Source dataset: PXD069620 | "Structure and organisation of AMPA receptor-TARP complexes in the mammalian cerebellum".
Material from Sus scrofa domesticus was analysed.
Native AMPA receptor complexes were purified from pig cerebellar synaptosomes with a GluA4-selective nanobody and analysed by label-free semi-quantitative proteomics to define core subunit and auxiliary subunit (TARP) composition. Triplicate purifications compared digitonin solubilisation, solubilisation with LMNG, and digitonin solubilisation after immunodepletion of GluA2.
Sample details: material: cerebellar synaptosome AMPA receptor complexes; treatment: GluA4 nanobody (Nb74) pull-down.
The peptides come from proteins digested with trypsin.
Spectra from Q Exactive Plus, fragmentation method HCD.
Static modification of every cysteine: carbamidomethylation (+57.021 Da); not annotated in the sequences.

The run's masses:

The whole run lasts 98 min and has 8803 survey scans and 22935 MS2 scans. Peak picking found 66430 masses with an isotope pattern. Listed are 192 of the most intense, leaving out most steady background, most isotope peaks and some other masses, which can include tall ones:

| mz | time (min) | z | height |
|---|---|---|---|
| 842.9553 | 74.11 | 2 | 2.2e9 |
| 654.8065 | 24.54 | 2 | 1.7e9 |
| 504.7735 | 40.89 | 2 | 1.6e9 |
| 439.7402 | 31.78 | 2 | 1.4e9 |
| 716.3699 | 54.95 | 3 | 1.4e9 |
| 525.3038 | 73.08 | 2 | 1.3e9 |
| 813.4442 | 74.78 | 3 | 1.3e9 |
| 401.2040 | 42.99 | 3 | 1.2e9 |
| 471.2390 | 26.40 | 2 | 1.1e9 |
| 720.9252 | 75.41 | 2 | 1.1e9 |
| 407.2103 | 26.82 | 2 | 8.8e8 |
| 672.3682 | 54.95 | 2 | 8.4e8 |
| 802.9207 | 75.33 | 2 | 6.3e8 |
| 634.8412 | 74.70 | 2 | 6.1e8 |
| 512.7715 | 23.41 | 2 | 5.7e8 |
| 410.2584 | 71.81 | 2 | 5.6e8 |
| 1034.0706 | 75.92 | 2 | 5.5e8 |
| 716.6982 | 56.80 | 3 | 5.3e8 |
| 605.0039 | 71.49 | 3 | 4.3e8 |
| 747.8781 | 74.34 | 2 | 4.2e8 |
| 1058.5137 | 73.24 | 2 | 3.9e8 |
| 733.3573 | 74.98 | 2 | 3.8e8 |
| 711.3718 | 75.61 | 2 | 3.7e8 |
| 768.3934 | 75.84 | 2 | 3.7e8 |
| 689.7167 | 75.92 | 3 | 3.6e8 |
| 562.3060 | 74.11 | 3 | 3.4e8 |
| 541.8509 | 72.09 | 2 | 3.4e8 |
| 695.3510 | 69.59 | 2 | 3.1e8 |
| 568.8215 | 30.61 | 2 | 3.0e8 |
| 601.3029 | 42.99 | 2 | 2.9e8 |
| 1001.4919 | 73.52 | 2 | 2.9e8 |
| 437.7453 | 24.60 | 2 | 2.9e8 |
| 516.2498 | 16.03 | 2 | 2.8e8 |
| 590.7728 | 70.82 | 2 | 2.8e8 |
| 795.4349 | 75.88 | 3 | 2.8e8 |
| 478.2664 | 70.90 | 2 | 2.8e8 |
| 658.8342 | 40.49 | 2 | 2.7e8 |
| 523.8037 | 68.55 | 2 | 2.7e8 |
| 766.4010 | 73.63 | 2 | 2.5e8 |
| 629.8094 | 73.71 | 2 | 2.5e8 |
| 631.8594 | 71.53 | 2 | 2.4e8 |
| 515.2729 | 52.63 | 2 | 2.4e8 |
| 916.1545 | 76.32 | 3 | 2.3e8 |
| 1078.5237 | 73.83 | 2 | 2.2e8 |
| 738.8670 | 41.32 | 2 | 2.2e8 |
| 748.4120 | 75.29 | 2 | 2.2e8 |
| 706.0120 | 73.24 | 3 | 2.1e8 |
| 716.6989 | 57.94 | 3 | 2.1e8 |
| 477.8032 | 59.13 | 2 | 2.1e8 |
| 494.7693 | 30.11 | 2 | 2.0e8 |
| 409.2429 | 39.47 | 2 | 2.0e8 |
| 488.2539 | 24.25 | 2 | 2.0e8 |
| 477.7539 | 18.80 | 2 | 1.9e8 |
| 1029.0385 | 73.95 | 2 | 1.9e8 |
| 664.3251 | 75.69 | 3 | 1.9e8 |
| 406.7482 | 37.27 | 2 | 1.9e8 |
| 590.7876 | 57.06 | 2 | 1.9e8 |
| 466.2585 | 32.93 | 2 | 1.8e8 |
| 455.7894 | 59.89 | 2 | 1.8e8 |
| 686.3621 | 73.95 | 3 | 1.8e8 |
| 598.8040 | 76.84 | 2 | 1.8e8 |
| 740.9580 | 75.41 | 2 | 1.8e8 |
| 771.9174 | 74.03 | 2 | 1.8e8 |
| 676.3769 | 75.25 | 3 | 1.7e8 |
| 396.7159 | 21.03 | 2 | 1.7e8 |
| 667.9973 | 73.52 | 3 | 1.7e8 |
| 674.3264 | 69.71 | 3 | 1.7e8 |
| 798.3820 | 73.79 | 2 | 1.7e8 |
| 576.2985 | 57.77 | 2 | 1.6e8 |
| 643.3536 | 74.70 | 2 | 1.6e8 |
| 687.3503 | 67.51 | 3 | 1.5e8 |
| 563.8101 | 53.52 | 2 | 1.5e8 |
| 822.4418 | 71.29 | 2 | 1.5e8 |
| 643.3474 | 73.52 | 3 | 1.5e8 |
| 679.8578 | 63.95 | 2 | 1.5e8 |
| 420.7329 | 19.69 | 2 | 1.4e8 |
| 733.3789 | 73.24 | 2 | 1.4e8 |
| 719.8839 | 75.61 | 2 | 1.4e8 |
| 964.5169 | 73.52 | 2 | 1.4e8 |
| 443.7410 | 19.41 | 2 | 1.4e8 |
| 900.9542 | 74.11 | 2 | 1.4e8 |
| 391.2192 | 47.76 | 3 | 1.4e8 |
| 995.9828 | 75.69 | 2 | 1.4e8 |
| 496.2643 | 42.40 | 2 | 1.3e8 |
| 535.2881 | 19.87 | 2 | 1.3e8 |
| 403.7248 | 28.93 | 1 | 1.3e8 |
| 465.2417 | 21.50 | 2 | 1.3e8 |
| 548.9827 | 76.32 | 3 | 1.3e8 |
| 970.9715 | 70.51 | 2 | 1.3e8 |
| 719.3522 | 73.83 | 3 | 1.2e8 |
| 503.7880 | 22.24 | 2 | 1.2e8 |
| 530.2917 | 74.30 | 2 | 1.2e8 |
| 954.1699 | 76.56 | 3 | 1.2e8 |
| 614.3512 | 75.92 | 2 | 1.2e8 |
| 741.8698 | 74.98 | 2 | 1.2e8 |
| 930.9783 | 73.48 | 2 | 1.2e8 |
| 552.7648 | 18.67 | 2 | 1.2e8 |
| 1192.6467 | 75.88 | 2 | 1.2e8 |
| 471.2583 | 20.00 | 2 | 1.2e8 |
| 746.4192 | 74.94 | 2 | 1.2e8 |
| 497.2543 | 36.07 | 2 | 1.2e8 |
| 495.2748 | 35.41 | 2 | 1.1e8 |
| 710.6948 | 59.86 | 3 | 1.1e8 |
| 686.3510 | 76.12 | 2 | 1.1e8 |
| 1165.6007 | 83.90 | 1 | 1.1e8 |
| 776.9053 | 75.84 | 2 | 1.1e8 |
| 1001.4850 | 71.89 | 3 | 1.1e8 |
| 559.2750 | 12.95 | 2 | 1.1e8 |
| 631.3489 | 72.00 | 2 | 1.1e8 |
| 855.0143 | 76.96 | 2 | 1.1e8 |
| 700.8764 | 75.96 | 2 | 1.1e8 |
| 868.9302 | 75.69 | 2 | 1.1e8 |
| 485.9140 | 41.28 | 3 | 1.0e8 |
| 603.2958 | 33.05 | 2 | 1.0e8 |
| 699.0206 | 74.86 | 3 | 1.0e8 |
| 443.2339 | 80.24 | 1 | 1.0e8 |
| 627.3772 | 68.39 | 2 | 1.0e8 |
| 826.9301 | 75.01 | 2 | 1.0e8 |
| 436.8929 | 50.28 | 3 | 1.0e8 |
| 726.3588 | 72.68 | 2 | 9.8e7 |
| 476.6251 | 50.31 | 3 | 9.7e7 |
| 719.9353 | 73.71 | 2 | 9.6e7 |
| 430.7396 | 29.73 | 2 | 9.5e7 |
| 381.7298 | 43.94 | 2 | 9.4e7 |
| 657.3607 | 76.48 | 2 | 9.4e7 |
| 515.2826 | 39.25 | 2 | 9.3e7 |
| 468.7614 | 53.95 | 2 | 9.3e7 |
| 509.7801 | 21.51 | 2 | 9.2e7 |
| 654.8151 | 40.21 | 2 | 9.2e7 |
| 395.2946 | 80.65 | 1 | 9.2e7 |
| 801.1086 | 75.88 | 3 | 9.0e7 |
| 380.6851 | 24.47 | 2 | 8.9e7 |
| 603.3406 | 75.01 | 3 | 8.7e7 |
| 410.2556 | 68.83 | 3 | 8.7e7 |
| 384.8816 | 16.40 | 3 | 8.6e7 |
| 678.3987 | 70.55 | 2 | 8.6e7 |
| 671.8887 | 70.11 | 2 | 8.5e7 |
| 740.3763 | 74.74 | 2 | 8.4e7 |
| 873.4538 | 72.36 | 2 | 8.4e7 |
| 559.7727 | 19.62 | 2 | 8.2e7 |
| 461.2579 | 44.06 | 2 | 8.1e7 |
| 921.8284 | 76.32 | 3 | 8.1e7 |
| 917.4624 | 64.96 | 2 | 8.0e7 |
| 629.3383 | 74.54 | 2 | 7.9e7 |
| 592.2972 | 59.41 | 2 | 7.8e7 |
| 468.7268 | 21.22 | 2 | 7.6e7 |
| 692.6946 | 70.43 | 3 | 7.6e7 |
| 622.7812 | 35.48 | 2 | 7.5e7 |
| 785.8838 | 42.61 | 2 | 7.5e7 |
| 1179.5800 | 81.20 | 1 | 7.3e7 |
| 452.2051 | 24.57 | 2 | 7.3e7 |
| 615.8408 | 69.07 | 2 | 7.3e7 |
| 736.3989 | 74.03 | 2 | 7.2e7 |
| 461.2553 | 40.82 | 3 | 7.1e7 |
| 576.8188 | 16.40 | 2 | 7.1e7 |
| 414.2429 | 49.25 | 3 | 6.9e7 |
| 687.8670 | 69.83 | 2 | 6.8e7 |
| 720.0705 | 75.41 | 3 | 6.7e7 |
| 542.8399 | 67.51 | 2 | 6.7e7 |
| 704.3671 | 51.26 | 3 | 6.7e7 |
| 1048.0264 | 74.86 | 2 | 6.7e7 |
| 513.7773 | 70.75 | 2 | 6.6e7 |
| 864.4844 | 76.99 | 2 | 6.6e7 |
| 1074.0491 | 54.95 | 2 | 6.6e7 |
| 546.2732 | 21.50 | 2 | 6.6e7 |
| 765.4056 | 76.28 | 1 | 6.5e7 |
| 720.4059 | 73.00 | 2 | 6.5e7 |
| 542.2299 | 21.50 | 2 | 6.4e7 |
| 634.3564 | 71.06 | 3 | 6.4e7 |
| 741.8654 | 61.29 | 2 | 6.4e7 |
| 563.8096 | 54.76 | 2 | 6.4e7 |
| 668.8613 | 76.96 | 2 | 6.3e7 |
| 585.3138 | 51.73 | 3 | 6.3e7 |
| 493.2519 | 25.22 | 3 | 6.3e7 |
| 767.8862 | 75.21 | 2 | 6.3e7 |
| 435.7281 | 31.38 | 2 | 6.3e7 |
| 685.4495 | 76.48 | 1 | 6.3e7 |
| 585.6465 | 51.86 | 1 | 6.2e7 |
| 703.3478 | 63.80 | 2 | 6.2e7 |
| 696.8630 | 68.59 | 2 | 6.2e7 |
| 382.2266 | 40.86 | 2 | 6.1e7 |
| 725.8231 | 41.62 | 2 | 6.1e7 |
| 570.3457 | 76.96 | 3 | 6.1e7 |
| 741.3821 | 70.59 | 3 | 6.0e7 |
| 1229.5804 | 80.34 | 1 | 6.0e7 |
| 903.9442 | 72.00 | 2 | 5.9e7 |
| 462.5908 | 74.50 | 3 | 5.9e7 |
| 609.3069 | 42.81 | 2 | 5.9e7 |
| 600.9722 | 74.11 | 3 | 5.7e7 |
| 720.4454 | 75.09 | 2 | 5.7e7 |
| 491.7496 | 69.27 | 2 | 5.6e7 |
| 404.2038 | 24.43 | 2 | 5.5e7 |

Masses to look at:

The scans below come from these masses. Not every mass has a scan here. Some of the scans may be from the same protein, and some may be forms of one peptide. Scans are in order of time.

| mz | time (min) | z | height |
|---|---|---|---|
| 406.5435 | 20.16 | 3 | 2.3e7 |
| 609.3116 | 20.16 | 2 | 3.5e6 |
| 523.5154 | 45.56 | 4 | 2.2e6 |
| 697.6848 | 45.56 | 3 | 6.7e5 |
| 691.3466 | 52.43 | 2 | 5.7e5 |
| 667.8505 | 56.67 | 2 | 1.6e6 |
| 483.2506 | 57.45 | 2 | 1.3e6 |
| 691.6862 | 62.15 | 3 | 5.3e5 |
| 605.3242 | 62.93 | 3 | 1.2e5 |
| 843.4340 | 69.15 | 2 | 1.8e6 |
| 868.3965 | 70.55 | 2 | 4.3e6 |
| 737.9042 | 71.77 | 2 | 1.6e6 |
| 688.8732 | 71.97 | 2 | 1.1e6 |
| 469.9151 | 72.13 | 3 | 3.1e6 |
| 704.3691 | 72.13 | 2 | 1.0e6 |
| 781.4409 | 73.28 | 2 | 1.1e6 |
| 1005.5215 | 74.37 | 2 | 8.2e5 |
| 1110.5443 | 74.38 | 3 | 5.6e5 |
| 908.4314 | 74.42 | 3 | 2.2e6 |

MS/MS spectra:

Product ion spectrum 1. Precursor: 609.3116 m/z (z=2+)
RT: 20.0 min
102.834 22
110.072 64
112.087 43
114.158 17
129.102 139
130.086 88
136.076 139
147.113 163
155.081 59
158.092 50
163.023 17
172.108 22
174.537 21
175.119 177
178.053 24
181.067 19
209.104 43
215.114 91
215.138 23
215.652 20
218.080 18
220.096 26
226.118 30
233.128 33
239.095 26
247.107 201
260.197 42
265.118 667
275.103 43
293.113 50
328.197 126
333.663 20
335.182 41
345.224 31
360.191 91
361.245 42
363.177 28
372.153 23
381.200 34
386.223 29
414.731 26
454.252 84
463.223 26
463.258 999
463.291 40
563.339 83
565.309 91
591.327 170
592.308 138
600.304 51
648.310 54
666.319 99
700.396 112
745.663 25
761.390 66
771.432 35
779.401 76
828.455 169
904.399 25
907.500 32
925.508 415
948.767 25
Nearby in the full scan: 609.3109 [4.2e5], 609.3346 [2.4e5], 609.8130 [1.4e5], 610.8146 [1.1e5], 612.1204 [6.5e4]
Labelled peaks: 110.072 -> immonium H; 129.102 -> y1-H2O; 130.086 -> y1-NH3; 136.076 -> immonium Y; 147.113 -> y1; 155.081 -> int(PG); 209.104 -> int(AH); 215.138 -> int(TI); 226.118 -> int(PGA); 260.197 -> y2; 265.118 -> a2; 275.103 -> b2-H2O; 293.113 -> b2; 361.245 -> y3; 363.177 -> int(PGAH); 372.153 -> b3-H2O; 386.223 -> y7 2+; 414.731 -> y8 2+; 454.252 -> y9-H2O 2+; 463.258 -> y9 2+; 563.339 -> y5; 600.304 -> prec-H2O 2+; 700.396 -> y6; 771.432 -> y7; 828.455 -> y8; 907.500 -> y9-H2O; 925.508 -> y9
Candidate peptides: {"EYPGAHTTTIK": "99%"}

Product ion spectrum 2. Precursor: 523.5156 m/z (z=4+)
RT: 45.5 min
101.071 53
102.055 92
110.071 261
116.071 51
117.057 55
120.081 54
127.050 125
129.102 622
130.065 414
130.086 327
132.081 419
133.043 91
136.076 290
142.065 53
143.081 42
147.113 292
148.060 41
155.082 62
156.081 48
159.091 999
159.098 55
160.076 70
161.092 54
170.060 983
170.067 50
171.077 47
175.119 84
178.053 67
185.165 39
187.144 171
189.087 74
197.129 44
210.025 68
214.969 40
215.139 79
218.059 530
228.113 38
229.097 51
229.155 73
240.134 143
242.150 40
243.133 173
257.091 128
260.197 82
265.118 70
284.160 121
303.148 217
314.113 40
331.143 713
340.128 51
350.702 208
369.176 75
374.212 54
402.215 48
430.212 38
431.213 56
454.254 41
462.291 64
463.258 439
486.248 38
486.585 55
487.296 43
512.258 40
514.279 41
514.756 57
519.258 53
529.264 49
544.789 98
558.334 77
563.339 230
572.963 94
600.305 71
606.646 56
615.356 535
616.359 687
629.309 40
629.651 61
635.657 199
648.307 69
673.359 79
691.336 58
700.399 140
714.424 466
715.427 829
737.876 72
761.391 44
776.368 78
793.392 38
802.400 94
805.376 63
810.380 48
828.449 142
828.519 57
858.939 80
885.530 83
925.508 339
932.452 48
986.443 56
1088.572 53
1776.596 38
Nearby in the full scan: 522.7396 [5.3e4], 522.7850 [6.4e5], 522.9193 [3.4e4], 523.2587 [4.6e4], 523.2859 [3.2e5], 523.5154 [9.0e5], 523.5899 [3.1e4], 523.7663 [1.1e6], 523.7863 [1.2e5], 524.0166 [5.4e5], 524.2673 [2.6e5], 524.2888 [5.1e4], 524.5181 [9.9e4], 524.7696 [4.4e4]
Compared with scan 1, the neutral mass is about 873.42 Da heavier. The peaks in common include scan 1's y1, y2, y5, y6, y8, y9 and y9 2+.
Labelled peaks: 102.055 -> immonium E; 110.071 -> immonium H; 129.102 -> y1-H2O; 130.086 -> y1-NH3; 136.076 -> immonium Y; 147.113 -> y1; 159.091 -> immonium W; 260.197 -> y2; 350.702 -> y6 2+; 431.213 -> int(STLE); 454.254 -> y9-H2O 2+; 462.291 -> y4; 463.258 -> y9 2+; 519.258 -> prec-NH3 4+; 544.789 -> y10 2+; 563.339 -> y5; 572.963 -> y15 3+; 600.305 -> y11-H2O 2+; 606.646 -> y16 3+; 635.657 -> y17 3+; 673.359 -> y12 2+; 700.399 -> y6; 737.876 -> y13 2+; 793.392 -> y14-H2O 2+; 802.400 -> y14 2+; 828.449 -> y8; 858.939 -> y15 2+; 925.508 -> y9; 986.443 -> b8-NH3; 1088.572 -> y10
Candidate peptides: {"WSTLEEKEYPGAHTTTIK": "99%"}

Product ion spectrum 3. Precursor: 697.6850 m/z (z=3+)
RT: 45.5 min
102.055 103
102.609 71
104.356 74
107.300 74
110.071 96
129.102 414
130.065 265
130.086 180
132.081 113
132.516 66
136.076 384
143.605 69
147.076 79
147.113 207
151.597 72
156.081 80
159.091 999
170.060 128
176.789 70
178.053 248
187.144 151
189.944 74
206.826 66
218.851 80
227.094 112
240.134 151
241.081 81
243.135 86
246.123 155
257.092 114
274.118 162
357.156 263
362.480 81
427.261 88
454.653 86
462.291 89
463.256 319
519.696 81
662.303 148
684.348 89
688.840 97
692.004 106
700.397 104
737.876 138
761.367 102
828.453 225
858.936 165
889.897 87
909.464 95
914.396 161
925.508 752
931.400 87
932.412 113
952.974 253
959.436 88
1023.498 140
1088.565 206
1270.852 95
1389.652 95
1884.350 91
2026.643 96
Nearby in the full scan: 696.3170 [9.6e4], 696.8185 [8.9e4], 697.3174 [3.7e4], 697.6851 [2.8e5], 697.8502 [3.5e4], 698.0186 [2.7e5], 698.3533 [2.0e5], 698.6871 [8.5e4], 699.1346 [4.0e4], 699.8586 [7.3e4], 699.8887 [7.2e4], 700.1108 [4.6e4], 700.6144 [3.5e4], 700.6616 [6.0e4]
Same neutral mass as scan 2, in a different charge state and at about the same time. Recurring here: that scan's y4, y6, y8, y9, y9 2+, y10, y13 2+ and y15 2+.
Labelled peaks: 102.055 -> immonium E; 110.071 -> immonium H; 129.102 -> y1-H2O; 130.086 -> y1-NH3; 136.076 -> immonium Y; 147.113 -> y1; 159.091 -> immonium W; 243.135 -> int(LE); 246.123 -> a2; 274.118 -> b2; 357.156 -> b3-H2O; 462.291 -> y4; 463.256 -> y9 2+; 692.004 -> prec-NH3 3+; 700.397 -> y6; 737.876 -> y13 2+; 828.453 -> y8; 858.936 -> y15 2+; 909.464 -> y16 2+; 925.508 -> y9; 952.974 -> y17 2+; 1088.565 -> y10
Candidate peptides: {"WSTLEEKEYPGAHTTTIK": "99%"}

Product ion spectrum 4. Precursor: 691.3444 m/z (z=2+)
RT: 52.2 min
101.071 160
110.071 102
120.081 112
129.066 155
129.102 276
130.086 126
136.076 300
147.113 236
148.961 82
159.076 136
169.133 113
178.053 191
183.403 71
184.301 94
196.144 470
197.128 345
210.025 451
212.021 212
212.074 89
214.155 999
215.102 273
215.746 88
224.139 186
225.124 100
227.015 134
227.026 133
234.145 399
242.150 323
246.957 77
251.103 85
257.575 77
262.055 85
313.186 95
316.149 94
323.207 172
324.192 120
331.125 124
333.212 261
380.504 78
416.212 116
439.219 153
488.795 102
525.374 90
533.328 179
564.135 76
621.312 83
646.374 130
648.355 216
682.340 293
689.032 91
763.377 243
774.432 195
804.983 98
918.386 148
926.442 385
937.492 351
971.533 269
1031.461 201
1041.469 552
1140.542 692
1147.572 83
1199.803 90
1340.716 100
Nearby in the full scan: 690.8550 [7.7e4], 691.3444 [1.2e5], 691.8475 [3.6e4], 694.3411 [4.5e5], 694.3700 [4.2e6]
Labelled peaks: 101.071 -> a1; 129.102 -> y1-H2O; 130.086 -> y1-NH3; 136.076 -> immonium Y; 147.113 -> y1; 214.155 -> a2; 215.102 -> int(VD); 224.139 -> b2-H2O; 225.124 -> b2-NH3; 234.145 -> y2; 242.150 -> b2; 316.149 -> int(DSL); 323.207 -> b3-H2O; 324.192 -> b3-NH3; 333.212 -> y3; 439.219 -> b4-NH3; 533.328 -> y5; 648.355 -> y6; 682.340 -> prec-H2O 2+; 763.377 -> y7; 918.386 -> b8-H2O; 926.442 -> y8; 1031.461 -> b9-H2O; 1041.469 -> y9; 1140.542 -> y10
Candidate peptides: {"QIVDYDDSLVSK": "99%"}

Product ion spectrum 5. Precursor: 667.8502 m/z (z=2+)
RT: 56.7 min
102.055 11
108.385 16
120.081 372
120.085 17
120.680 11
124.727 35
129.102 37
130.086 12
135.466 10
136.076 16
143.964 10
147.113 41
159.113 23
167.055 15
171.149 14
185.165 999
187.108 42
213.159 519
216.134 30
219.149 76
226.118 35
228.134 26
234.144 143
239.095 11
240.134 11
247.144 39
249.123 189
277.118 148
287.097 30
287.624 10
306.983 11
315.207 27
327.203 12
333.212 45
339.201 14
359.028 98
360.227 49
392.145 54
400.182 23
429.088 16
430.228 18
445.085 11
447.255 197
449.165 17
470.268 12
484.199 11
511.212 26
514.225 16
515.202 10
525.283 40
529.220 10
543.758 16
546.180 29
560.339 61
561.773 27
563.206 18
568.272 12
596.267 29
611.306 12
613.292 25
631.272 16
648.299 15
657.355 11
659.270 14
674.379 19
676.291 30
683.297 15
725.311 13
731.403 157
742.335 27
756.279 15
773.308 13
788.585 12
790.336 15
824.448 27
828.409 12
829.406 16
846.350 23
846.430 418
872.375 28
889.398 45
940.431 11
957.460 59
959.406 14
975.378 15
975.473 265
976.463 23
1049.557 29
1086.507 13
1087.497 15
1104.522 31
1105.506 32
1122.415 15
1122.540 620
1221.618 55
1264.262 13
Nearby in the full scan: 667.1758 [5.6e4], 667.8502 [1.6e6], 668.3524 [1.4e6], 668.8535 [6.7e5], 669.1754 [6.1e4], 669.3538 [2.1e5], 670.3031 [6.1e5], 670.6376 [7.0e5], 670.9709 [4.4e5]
Labelled peaks: 102.055 -> immonium E; 120.081 -> immonium F; 129.102 -> y1-H2O; 130.086 -> y1-NH3; 147.113 -> y1; 159.113 -> int(VS-CO); 185.165 -> a2; 187.108 -> int(VS); 213.159 -> b2; 216.134 -> y2-H2O; 219.149 -> int(VF-CO); 228.134 -> int(NI); 234.144 -> y2; 247.144 -> int(VF); 249.123 -> int(FE-CO); 277.118 -> int(FE); 287.097 -> int(DGN); 327.203 -> int(INV); 333.212 -> y3; 360.227 -> b3; 392.145 -> int(FED); 400.182 -> int(DGNI); 430.228 -> y4-NH3; 447.255 -> y4; 449.165 -> int(FEDG); 560.339 -> y5; 561.773 -> y10 2+; 611.306 -> y11 2+; 657.355 -> y6-NH3; 674.379 -> y6; 731.403 -> y7; 829.406 -> y8-NH3; 846.430 -> y8; 957.460 -> y9-H2O; 975.473 -> y9; 1104.522 -> y10-H2O; 1105.506 -> y10-NH3; 1122.540 -> y10; 1221.618 -> y11
Candidate peptides: {"IVFEDGNINVSK": "99%"}

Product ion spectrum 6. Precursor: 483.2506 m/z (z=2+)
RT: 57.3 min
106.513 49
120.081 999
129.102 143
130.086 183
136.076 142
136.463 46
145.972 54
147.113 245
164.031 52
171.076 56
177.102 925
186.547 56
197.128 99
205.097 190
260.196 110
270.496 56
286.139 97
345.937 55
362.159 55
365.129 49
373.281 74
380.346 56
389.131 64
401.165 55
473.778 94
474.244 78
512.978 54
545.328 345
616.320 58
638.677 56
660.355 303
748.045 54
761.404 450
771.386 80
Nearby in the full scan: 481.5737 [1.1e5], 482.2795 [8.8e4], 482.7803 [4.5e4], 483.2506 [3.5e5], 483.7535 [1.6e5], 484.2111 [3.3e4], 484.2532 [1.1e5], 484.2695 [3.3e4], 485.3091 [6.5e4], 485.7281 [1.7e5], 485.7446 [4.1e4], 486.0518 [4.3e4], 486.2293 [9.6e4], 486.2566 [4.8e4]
Labelled peaks: 120.081 -> immonium F; 129.102 -> y1-H2O; 130.086 -> y1-NH3; 147.113 -> y1; 177.102 -> a2; 205.097 -> b2; 260.196 -> y2; 286.139 -> int(GDL); 373.281 -> y3; 389.131 -> int(TDGD); 401.165 -> int(DGDL); 474.244 -> prec-H2O 2+; 545.328 -> y5; 660.355 -> y6; 761.404 -> y7
Candidate peptides: {"GFTDGDLLK": "99%"}

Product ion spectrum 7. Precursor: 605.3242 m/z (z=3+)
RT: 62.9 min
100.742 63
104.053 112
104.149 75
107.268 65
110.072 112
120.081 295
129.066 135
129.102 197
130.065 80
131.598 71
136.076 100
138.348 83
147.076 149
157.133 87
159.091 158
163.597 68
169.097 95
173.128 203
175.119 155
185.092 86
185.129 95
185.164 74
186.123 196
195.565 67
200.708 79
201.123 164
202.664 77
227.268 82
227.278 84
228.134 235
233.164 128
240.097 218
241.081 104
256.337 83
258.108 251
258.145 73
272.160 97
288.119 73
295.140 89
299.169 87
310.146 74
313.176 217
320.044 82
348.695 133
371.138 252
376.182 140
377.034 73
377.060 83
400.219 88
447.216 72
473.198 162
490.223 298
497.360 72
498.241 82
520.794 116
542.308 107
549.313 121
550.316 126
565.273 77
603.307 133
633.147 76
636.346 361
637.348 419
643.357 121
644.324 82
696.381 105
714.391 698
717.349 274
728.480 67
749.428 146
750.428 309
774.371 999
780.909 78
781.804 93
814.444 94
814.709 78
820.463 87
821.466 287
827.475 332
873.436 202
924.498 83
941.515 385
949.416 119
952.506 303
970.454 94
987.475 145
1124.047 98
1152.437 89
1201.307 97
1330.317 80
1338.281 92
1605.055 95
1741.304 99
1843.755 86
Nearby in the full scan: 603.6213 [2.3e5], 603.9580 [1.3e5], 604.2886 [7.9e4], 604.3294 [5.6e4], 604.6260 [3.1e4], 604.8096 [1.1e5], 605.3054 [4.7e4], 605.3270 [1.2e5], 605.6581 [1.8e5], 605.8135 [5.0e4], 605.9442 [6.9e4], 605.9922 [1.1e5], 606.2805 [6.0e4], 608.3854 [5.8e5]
Labelled peaks: 129.102 -> y1-H2O; 159.091 -> immonium W; 272.160 -> int(VTA); 299.169 -> int(AIN); 313.176 -> b5-H2O 2+; 348.695 -> b6-H2O 2+; 376.182 -> y3; 400.219 -> int(QVTA); 473.198 -> y4-NH3; 490.223 -> y4; 520.794 -> b9 2+; 542.308 -> b4; 549.313 -> b10 2+; 603.307 -> y5; 643.357 -> b5; 696.381 -> b6-H2O; 714.391 -> b6; 717.349 -> y6; 774.371 -> y7; 827.475 -> b7; 873.436 -> y8; 924.498 -> b8-NH3; 941.515 -> b8; 970.454 -> y9-NH3; 987.475 -> y9
Candidate peptides: {"KWQVTAINVGNINNDK": "99%"}

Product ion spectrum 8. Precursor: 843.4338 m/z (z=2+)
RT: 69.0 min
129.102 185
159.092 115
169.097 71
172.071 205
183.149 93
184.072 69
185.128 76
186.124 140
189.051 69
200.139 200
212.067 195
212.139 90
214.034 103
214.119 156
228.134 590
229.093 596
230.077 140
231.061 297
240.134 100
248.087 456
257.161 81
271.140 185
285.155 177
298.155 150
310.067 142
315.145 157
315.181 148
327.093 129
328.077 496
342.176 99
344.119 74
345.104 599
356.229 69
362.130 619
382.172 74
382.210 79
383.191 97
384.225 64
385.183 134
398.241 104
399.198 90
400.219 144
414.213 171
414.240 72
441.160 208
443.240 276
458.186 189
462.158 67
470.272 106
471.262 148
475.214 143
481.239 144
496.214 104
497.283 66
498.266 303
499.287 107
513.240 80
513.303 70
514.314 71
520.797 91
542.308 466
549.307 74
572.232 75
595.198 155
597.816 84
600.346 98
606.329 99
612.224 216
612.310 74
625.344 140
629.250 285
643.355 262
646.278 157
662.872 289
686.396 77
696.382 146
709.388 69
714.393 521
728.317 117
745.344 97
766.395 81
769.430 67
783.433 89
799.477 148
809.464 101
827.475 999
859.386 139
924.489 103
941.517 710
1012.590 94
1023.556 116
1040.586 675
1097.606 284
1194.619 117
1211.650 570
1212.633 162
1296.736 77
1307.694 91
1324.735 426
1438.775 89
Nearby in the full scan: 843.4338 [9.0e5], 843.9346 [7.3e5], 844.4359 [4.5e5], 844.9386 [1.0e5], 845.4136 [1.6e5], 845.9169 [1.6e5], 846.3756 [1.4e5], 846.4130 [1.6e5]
Compared with scan 7, this peptide measures about 128.10 Da lighter. The peaks in common include that scan's b4, b5, b6, b7, b8, b9 2+ and b10 2+. Shifted by that mass: scan 7's y3 to 248.087 (y2 here), y4 to 362.130 (y3 here), y5 to 475.214 (y4 here), y7 to 646.278 (y6 here), y8 to 745.344 (y7 here).
Labelled peaks: 159.092 -> immonium W; 172.071 -> int(GN); 185.128 -> int(AI); 186.124 -> int(NV-CO); 200.139 -> int(QV-CO); 214.119 -> int(NV); 228.134 -> int(QV); 229.093 -> int(NN); 230.077 -> y2-H2O; 231.061 -> y2-NH3; 248.087 -> y2; 271.140 -> int(NVG); 285.155 -> int(GNI); 298.155 -> b2-NH3; 315.145 -> int(WQ); 315.181 -> b2; 342.176 -> int(NIN); 344.119 -> y3-H2O; 345.104 -> y3-NH3; 362.130 -> y3; 384.225 -> int(INVG); 385.183 -> int(NVGN); 398.241 -> int(AINV); 399.198 -> int(GNIN); 400.219 -> int(QVTA); 414.213 -> int(WQV); 414.240 -> b7 2+; 443.240 -> b3; 458.186 -> y4-NH3; 471.262 -> b8 2+; 475.214 -> y4; 514.314 -> a4; 520.797 -> b9 2+; 542.308 -> b4; 549.307 -> b10 2+; 572.232 -> y5-NH3; 597.816 -> b11-NH3 2+; 606.329 -> b11 2+; 625.344 -> b5-H2O; 629.250 -> y6-NH3; 643.355 -> b5; 646.278 -> y6; 662.872 -> b12 2+; 686.396 -> a6; 696.382 -> b6-H2O; 714.393 -> b6; 728.317 -> y7-NH3; 745.344 -> y7; 799.477 -> a7; 809.464 -> b7-H2O; 827.475 -> b7; 859.386 -> y8; 924.489 -> b8-NH3; 941.517 -> b8; 1012.590 -> a9; 1023.556 -> b9-NH3; 1040.586 -> b9; 1097.606 -> b10; 1194.619 -> b11-NH3; 1211.650 -> b11; 1296.736 -> a12; 1324.735 -> b12; 1438.775 -> b13
Candidate peptides: {"KWQVTAINVGNINND": "99%"}

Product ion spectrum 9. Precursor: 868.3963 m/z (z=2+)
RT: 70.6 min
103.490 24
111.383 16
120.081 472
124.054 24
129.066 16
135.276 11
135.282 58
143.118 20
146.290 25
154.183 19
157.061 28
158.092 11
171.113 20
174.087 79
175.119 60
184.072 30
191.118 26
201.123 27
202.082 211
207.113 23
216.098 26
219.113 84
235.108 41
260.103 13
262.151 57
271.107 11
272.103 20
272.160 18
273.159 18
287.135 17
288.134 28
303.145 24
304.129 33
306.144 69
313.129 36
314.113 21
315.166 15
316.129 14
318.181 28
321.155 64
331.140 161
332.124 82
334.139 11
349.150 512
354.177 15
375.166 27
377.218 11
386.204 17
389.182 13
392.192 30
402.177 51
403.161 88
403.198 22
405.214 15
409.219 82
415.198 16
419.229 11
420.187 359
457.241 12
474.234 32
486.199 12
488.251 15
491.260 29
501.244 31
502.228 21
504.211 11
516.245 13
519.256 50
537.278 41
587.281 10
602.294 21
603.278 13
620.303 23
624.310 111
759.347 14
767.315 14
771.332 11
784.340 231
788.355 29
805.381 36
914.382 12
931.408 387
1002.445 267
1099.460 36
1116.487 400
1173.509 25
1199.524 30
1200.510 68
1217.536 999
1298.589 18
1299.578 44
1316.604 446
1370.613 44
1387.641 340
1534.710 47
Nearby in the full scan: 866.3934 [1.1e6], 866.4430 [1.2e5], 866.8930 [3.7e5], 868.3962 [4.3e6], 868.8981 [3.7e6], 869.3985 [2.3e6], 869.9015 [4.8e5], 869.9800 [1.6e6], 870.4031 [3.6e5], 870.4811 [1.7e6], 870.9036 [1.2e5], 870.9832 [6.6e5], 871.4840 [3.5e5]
Labelled peaks: 120.081 -> immonium F; 143.118 -> int(AV-CO); 158.092 -> y1-NH3; 171.113 -> int(AV); 174.087 -> a2; 175.119 -> y1; 184.072 -> b2-H2O; 191.118 -> int(FA-CO); 201.123 -> int(VT); 202.082 -> b2; 207.113 -> int(SF-CO); 216.098 -> int(TN); 219.113 -> int(FA); 235.108 -> int(SF); 262.151 -> y2; 272.160 -> int(AVT); 287.135 -> int(TNA); 288.134 -> int(SFA-H2O); 306.144 -> int(SFA); 315.166 -> int(VTN); 318.181 -> int(FAV); 321.155 -> a3; 331.140 -> b3-H2O; 332.124 -> b3-NH3; 349.150 -> b3; 386.204 -> int(AVTN); 392.192 -> y3-NH3; 402.177 -> b4-H2O; 403.161 -> b4-NH3; 405.214 -> int(SFAV); 409.219 -> y3; 419.229 -> int(FAVT); 420.187 -> b4; 491.260 -> a5; 501.244 -> b5-H2O; 502.228 -> b5-NH3; 519.256 -> b5; 537.278 -> y4; 602.294 -> b6-H2O; 603.278 -> b6-NH3; 620.303 -> b6; 624.310 -> y5; 759.347 -> y13-NH3 2+; 767.315 -> y6-NH3; 784.340 -> y6; 788.355 -> b8-NH3; 805.381 -> b8; 914.382 -> y7-NH3; 931.408 -> y7; 1002.445 -> y8; 1099.460 -> y9-NH3; 1116.487 -> y9; 1199.524 -> b11; 1200.510 -> y10-NH3; 1217.536 -> y10; 1298.589 -> y11-H2O; 1299.578 -> y11-NH3; 1316.604 -> y11; 1370.613 -> y12-NH3; 1387.641 -> y12; 1534.710 -> y13
Candidate peptides: {"NSFAVTNAFCSQFSR": "99%"}

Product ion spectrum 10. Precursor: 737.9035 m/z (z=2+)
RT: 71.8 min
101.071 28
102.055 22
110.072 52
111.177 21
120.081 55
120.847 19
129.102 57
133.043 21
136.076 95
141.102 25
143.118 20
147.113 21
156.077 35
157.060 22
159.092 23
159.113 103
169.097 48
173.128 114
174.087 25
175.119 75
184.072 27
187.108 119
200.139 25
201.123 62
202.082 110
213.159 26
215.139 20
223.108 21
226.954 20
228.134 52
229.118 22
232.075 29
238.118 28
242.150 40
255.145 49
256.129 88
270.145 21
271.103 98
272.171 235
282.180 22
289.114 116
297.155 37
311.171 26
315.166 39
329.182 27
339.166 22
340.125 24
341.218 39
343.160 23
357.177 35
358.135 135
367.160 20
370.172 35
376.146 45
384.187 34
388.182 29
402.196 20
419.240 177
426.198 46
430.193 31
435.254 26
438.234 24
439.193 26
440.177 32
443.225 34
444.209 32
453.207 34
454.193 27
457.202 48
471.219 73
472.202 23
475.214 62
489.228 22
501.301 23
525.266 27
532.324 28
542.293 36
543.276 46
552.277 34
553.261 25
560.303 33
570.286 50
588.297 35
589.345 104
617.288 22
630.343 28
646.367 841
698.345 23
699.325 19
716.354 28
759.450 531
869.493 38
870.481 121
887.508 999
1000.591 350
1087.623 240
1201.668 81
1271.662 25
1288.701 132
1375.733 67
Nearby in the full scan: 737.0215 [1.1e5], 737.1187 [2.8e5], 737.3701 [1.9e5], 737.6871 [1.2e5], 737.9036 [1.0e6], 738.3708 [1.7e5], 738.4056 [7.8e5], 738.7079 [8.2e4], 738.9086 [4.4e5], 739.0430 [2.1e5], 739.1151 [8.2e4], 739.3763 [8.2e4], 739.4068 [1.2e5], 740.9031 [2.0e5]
Labelled peaks: 101.071 -> immonium Q; 120.081 -> immonium F; 159.113 -> a2; 169.097 -> b2-H2O; 173.128 -> int(SI-CO); 174.087 -> int(SN-CO); 175.119 -> y1; 184.072 -> int(SN-H2O); 187.108 -> b2; 201.123 -> int(SI); 202.082 -> int(SN); 228.134 -> int(IGG); 242.150 -> int(IQ); 255.145 -> y2-NH3; 256.129 -> b3-H2O; 271.103 -> int(SSN-H2O); 272.171 -> y2; 289.114 -> int(SSN); 297.155 -> int(NSI-H2O); 311.171 -> int(SIQ-H2O); 315.166 -> int(NSI); 329.182 -> int(SIQ); 341.218 -> int(IGGL); 370.172 -> b4-H2O; 376.146 -> int(SSNS); 388.182 -> b4; 402.196 -> int(SNSI); 419.240 -> y3; 443.225 -> int(NSIQ); 457.202 -> b5-H2O; 475.214 -> b5; 532.324 -> y4; 560.303 -> a6; 570.286 -> b6-H2O; 588.297 -> b6; 589.345 -> y5; 646.367 -> y6; 698.345 -> b7-H2O; 699.325 -> b7-NH3; 716.354 -> b7; 759.450 -> y7; 870.481 -> y8-NH3; 887.508 -> y8; 1000.591 -> y9; 1087.623 -> y10; 1201.668 -> y11; 1271.662 -> y12-NH3; 1288.701 -> y12; 1375.733 -> y13
Candidate peptides: {"VSSNSIQIGGLFPR": "99%"}

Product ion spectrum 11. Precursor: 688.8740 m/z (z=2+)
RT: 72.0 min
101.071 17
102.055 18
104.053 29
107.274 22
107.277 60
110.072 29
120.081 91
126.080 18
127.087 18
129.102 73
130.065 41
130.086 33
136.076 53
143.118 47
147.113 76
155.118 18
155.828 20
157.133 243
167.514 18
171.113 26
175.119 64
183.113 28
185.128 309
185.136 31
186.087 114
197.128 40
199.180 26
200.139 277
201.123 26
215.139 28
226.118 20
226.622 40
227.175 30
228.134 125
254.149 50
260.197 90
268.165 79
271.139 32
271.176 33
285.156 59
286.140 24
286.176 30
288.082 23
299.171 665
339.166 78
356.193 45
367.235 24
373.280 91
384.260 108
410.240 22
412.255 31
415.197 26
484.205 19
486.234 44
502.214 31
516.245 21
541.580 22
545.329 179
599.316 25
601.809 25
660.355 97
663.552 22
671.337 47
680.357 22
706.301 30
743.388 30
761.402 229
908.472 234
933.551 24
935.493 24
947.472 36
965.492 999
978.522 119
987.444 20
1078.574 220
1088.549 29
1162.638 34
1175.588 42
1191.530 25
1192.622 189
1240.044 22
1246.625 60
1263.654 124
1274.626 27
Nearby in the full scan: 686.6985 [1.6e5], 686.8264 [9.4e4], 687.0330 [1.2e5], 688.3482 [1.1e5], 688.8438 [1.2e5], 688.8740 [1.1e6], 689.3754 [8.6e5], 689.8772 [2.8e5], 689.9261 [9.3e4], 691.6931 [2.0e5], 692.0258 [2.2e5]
Relative to scan 6, the neutral mass is about 411.25 Da heavier. Recurring here: scan 6's y1, y2, y3, y5, y6 and y7.
Labelled peaks: 120.081 -> immonium F; 129.102 -> y1-H2O; 130.086 -> y1-NH3; 143.118 -> int(LG-CO); 147.113 -> y1; 157.133 -> a2; 171.113 -> int(LG); 185.128 -> b2; 186.087 -> int(AN); 199.180 -> int(LL-CO); 200.139 -> int(NL-CO); 227.175 -> int(LL); 228.134 -> int(NL); 260.197 -> y2; 271.176 -> a3; 285.156 -> int(NLG); 286.140 -> int(GDL); 288.082 -> int(DGD); 299.171 -> b3; 356.193 -> int(ANLG); 373.280 -> y3; 384.260 -> a4; 412.255 -> b4; 545.329 -> y5; 599.316 -> b6-NH3; 660.355 -> y6; 680.357 -> prec-NH3 2+; 743.388 -> y7-H2O; 761.402 -> y7; 908.472 -> y8; 965.492 -> y9; 987.444 -> b10-NH3; 1078.574 -> y10; 1175.588 -> y11-NH3; 1192.622 -> y11; 1246.625 -> y12-NH3; 1263.654 -> y12
Candidate peptides: {"IANLGFTDGDLLK": "99%"}

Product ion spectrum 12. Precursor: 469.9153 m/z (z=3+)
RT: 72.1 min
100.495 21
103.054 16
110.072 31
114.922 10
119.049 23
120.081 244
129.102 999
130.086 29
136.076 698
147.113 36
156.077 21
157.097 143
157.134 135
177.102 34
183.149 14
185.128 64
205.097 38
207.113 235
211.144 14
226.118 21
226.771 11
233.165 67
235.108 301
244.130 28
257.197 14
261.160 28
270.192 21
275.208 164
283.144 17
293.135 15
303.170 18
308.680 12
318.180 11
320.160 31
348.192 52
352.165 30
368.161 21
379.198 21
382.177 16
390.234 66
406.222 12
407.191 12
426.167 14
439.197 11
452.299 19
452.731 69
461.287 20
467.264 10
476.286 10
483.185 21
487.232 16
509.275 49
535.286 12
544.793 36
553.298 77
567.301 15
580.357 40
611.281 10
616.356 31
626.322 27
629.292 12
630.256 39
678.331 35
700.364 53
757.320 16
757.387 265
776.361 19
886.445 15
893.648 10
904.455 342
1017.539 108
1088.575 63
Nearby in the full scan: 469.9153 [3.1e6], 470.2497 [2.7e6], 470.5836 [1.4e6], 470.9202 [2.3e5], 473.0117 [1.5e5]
Labelled peaks: 120.081 -> immonium F; 129.102 -> a2; 130.086 -> y1-NH3; 136.076 -> immonium Y; 147.113 -> y1; 157.097 -> b2; 157.134 -> int(AI-CO); 177.102 -> int(FG-CO); 185.128 -> int(AI); 205.097 -> int(FG); 207.113 -> int(YA-CO); 233.165 -> int(IF-CO); 235.108 -> int(YA); 244.130 -> int(DK); 257.197 -> y2-H2O; 261.160 -> int(IF); 275.208 -> y2; 318.180 -> int(IFG); 320.160 -> b3; 348.192 -> int(YAI); 352.165 -> int(FGF); 368.161 -> int(GFY); 379.198 -> y6 2+; 390.234 -> y3; 407.191 -> int(YDK); 426.167 -> int(FYD); 452.731 -> y7 2+; 483.185 -> int(GFYD); 509.275 -> y8 2+; 535.286 -> y4-H2O; 544.793 -> y9 2+; 553.298 -> y4; 626.322 -> y10 2+; 700.364 -> y5; 757.387 -> y6; 886.445 -> y7-H2O; 904.455 -> y7; 1017.539 -> y8; 1088.575 -> y9
Candidate peptides: {"GVYAIFGFYDKK": "99%"}

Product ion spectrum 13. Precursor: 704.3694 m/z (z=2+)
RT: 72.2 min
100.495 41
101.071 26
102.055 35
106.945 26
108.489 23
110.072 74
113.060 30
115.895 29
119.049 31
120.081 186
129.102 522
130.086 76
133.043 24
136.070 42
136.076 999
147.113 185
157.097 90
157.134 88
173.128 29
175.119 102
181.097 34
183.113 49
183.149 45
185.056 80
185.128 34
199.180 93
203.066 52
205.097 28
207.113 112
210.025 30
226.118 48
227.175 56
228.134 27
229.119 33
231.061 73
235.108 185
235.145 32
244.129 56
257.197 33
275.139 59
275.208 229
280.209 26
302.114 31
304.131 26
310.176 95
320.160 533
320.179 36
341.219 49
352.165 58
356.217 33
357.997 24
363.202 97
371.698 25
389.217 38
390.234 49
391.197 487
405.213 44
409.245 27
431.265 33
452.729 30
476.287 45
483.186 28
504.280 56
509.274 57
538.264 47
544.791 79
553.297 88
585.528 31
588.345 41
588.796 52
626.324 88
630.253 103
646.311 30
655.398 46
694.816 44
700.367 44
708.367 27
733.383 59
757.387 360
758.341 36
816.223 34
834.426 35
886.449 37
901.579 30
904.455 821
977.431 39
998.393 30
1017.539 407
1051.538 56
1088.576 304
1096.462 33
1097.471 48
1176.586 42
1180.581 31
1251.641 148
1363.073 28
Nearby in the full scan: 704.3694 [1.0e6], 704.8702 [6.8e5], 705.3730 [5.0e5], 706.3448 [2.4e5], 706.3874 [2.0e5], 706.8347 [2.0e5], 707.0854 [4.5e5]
Same neutral mass as scan 12, in a different charge state and at about the same time. Shared peaks include that scan's y6, y7, y7 2+, y8, y8 2+, y9, y9 2+ and y10 2+.
Labelled peaks: 120.081 -> immonium F; 129.102 -> a2; 130.086 -> y1-NH3; 136.076 -> immonium Y; 147.113 -> y1; 157.097 -> b2; 157.134 -> int(AI-CO); 185.128 -> int(AI); 205.097 -> int(FG); 207.113 -> int(YA-CO); 235.108 -> int(YA); 244.129 -> int(DK); 257.197 -> y2-H2O; 275.208 -> y2; 320.160 -> b3; 352.165 -> int(FGF); 363.202 -> a4; 389.217 -> int(AIFG); 390.234 -> y3; 391.197 -> b4; 452.729 -> y7 2+; 476.287 -> a5; 483.186 -> int(GFYD); 504.280 -> b5; 509.274 -> y8 2+; 544.791 -> y9 2+; 553.297 -> y4; 626.324 -> y10 2+; 700.367 -> y5; 708.367 -> b7; 757.387 -> y6; 886.449 -> y7-H2O; 904.455 -> y7; 1017.539 -> y8; 1088.576 -> y9; 1251.641 -> y10
Candidate peptides: {"GVYAIFGFYDKK": "99%"}

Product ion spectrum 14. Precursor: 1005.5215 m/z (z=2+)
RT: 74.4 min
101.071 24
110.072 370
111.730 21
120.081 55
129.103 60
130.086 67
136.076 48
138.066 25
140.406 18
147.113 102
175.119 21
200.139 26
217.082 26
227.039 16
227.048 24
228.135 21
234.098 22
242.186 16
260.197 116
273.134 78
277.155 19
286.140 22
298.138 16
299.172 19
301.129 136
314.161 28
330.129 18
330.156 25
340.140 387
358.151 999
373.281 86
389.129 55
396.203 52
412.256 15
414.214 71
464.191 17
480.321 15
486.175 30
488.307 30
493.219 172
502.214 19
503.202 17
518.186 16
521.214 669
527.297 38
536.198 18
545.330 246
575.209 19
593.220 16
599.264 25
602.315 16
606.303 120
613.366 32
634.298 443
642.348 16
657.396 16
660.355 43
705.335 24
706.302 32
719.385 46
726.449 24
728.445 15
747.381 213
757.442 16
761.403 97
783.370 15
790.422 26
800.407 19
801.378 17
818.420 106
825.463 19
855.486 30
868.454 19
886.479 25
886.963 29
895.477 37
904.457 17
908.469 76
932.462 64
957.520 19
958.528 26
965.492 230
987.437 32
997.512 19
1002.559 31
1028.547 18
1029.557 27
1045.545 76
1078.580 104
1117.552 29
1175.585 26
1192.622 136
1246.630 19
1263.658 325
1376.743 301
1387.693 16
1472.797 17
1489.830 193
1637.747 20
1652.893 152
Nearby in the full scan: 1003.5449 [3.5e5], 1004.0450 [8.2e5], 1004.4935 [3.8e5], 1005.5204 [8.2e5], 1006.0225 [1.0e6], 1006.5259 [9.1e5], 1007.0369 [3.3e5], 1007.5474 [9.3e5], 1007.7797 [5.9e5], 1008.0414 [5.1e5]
Compared with scan 11, the neutral mass is about 633.29 Da heavier. Shared peaks include scan 11's y5, y6, y7, y8, y9, y10, y11 and y12. Shifted by that mass: scan 11's b2 to 818.420 (b7 here), b3 to 932.462 (b8 here), b4 to 1045.545 (b9 here).
Labelled peaks: 110.072 -> immonium H; 120.081 -> immonium F; 129.103 -> y1-H2O; 130.086 -> y1-NH3; 136.076 -> immonium Y; 147.113 -> y1; 200.139 -> int(NL-CO); 217.082 -> int(TD); 228.135 -> int(NL); 242.186 -> y2-H2O; 260.197 -> y2; 273.134 -> int(YH-CO); 277.155 -> int(YI); 286.140 -> int(GDL); 299.172 -> int(IAN); 301.129 -> int(YH); 330.156 -> a3; 340.140 -> b3-H2O; 358.151 -> b3; 373.281 -> y3; 389.129 -> int(TDGD); 412.256 -> int(IIAN); 414.214 -> int(HYI); 464.191 -> int(YHY); 488.307 -> y4; 493.219 -> a4; 503.202 -> b4-H2O; 521.214 -> b4; 527.297 -> int(HYII); 545.330 -> y5; 606.303 -> a5; 634.298 -> b5; 642.348 -> y6-H2O; 660.355 -> y6; 719.385 -> a6; 747.381 -> b6; 761.403 -> y7; 790.422 -> a7; 800.407 -> b7-H2O; 818.420 -> b7; 886.479 -> y16-H2O 2+; 886.963 -> y16-NH3 2+; 895.477 -> y16 2+; 908.469 -> y8; 932.462 -> b8; 965.492 -> y9; 1045.545 -> b9; 1078.580 -> y10; 1175.585 -> y11-NH3; 1192.622 -> y11; 1246.630 -> y12-NH3; 1263.658 -> y12; 1376.743 -> y13; 1472.797 -> y14-NH3; 1489.830 -> y14; 1637.747 -> b15; 1652.893 -> y15
Candidate peptides: {"GYHYIIANLGFTDGDLLK": "99%"}

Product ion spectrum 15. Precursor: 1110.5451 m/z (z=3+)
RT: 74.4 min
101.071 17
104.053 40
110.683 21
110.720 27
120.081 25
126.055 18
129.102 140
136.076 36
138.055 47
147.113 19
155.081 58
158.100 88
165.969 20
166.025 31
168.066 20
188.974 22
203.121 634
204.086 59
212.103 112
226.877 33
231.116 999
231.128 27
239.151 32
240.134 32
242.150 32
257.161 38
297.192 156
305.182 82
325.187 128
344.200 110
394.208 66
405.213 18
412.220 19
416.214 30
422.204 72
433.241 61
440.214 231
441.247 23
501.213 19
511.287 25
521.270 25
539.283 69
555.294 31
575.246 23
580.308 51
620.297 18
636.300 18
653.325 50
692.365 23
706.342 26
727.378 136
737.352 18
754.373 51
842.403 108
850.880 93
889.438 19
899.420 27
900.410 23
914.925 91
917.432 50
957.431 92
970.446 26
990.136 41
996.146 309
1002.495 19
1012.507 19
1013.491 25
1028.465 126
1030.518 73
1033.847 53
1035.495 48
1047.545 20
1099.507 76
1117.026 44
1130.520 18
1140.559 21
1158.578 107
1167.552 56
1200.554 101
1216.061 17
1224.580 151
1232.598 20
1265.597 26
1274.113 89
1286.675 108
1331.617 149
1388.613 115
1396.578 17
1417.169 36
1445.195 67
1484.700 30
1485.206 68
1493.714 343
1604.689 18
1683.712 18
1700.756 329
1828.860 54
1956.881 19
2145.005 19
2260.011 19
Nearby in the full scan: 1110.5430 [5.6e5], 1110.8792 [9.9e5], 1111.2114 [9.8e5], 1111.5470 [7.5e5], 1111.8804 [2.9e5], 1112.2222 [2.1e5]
Labelled peaks: 101.071 -> immonium Q; 104.053 -> immonium M; 120.081 -> immonium F; 129.102 -> y1-H2O; 136.076 -> immonium Y; 147.113 -> y1; 155.081 -> int(PG); 203.121 -> a2; 212.103 -> int(PGG); 231.116 -> b2; 242.150 -> int(LQ); 257.161 -> int(QK); 305.182 -> y3; 325.187 -> int(IPGG); 344.200 -> b3; 405.213 -> int(YLQ); 416.214 -> y4-NH3; 433.241 -> y4; 440.214 -> int(PGGID); 441.247 -> b4; 501.213 -> int(PSQGM); 539.283 -> int(PGGIDV); 555.294 -> b6; 580.308 -> y5; 727.378 -> y6; 842.403 -> y7; 850.880 -> y16 2+; 914.925 -> y17 2+; 957.431 -> y8; 970.446 -> y18-NH3 2+; 996.146 -> y28 3+; 1028.465 -> y9; 1033.847 -> y29 3+; 1035.495 -> y19 2+; 1099.507 -> y10; 1117.026 -> y20 2+; 1167.552 -> y21 2+; 1200.554 -> y11; 1216.061 -> y22-NH3 2+; 1224.580 -> y22 2+; 1265.597 -> y23-NH3 2+; 1274.113 -> y23 2+; 1388.613 -> y13; 1445.195 -> y27 2+; 1484.700 -> y28-H2O 2+; 1485.206 -> y28-NH3 2+; 1493.714 -> y28 2+; 1683.712 -> y16-NH3; 1700.756 -> y16; 1828.860 -> y17
Candidate peptides: {"MVIPGGIDVNTYLQKPSQGMTAADDFFQGTK": "99%"}

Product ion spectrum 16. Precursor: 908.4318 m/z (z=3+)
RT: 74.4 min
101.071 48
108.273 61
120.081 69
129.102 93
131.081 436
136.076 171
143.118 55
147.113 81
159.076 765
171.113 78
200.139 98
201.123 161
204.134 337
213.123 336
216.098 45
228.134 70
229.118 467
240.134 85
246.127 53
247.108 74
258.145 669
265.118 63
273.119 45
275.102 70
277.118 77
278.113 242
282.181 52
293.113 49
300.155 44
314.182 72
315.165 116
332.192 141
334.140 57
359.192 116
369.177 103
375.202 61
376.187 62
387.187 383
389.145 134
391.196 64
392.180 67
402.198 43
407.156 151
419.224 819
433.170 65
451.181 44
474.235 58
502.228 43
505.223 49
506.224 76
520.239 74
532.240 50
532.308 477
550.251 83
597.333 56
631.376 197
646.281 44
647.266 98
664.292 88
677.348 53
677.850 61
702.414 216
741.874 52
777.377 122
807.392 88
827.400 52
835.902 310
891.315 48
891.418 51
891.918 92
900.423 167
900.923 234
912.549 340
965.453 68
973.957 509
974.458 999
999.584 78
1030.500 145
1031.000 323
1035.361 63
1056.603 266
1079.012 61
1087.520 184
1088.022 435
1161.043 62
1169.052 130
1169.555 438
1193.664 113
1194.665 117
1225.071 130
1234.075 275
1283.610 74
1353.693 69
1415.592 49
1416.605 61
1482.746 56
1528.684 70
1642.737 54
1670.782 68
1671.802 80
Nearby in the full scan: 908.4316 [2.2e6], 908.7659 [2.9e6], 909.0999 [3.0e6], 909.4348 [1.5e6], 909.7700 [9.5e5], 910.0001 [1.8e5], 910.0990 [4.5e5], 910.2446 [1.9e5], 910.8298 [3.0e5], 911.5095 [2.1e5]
Labelled peaks: 101.071 -> immonium Q; 120.081 -> immonium F; 129.102 -> y1-H2O; 131.081 -> a2; 136.076 -> immonium Y; 143.118 -> int(AV-CO); 147.113 -> y1; 159.076 -> b2; 171.113 -> int(AV); 200.139 -> int(NI-CO); 201.123 -> int(IS); 204.134 -> y2; 216.098 -> int(SQ); 228.134 -> int(NI); 229.118 -> int(VE); 240.134 -> b3-H2O; 258.145 -> b3; 265.118 -> int(EY-CO); 273.119 -> int(SQG); 275.102 -> int(EY-H2O); 277.118 -> int(FE); 278.113 -> int(YN); 282.181 -> int(PLA); 293.113 -> int(EY); 300.155 -> int(AVE); 314.182 -> y3-H2O; 315.165 -> y3-NH3; 332.192 -> y3; 334.140 -> int(FEG); 359.192 -> a4; 369.177 -> b4-H2O; 375.202 -> int(NIF); 387.187 -> b4; 389.145 -> int(EYN-H2O); 391.196 -> int(YNI); 392.180 -> int(VEY); 402.198 -> y4-NH3; 407.156 -> int(EYN); 419.224 -> y4; 506.224 -> int(VEYN); 520.239 -> int(EYNI); 532.240 -> b5-H2O; 532.308 -> y5; 550.251 -> b5; 597.333 -> y12 2+; 631.376 -> y6; 646.281 -> b6-H2O; 647.266 -> b6-NH3; 664.292 -> b6; 677.348 -> y13 2+; 677.850 -> y13 2+ 13C; 702.414 -> y7; 741.874 -> y14 2+; 777.377 -> b7; 807.392 -> y15 2+; 835.902 -> y16 2+; 891.418 -> y17-H2O 2+; 891.918 -> y17-NH3 2+; 900.423 -> y17 2+; 900.923 -> y17 2+ 13C; 912.549 -> y9; 965.453 -> y18-NH3 2+; 973.957 -> y18 2+; 974.458 -> y18 2+ 13C; 999.584 -> y10; 1030.500 -> y19 2+; 1031.000 -> y19 2+ 13C; 1056.603 -> y11; 1079.012 -> y20-NH3 2+; 1087.520 -> y20 2+; 1088.022 -> y20 2+ 13C; 1169.052 -> y21 2+; 1193.664 -> y12; 1194.665 -> y12 13C; 1225.071 -> y22-NH3 2+; 1353.693 -> y13; 1482.746 -> y14; 1670.782 -> y16
Candidate peptides: {"SAVEYNIFEGMECHGSPLAVISQGK": "99%"}

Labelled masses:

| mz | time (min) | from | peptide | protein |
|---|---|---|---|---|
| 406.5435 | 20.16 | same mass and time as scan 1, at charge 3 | EYPGAHTTTIK | GRIA2 |
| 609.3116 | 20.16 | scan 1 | EYPGAHTTTIK | GRIA2 |
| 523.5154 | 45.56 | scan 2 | WSTLEEKEYPGAHTTTIK | GRIA2 |
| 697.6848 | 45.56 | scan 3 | WSTLEEKEYPGAHTTTIK | GRIA2 |
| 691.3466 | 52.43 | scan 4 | QIVDYDDSLVSK | GRIA2 |
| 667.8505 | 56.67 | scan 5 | IVFEDGNINVSK | CRMP1 |
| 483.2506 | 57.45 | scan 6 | GFTDGDLLK | GRIA2 |
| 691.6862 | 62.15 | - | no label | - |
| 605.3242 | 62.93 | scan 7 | KWQVTAINVGNINNDK | GRIA2 |
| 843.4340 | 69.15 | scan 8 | KWQVTAINVGNINND | GRIA2 |
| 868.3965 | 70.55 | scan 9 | NSFAVTNAFCSQFSR | GRIA2 |
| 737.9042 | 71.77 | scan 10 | VSSNSIQIGGLFPR | GRIA2 |
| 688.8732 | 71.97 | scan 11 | IANLGFTDGDLLK | GRIA2 |
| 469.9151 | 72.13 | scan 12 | GVYAIFGFYDKK | GRIA2 |
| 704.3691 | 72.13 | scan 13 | GVYAIFGFYDKK | GRIA2 |
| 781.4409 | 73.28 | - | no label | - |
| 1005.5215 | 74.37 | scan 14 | GYHYIIANLGFTDGDLLK | GRIA2 |
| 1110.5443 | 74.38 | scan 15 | MVIPGGIDVNTYLQKPSQGMTAADDFFQGTK | CRMP1 |
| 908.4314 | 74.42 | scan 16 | SAVEYNIFEGMECHGSPLAVISQGK | CRMP1 |

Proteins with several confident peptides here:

- Scans 1, 2, 3, 4, 6, 7, 8, 9, 10, 11, 12, 13 and 14: 11 peptides of Glutamate receptor (GRIA2, A0A4X1U552). These scans cover residues 22-35, 69-95, 172-187, 232-249, 261-272 and 277-294 of its 883 residues.
- Scans 5, 15 and 16: 3 peptides of Dihydropyrimidinase-related protein 1 (CRMP1, A0A287BBD8). These scans cover residues 178-208 and 541-577 of its 686 residues.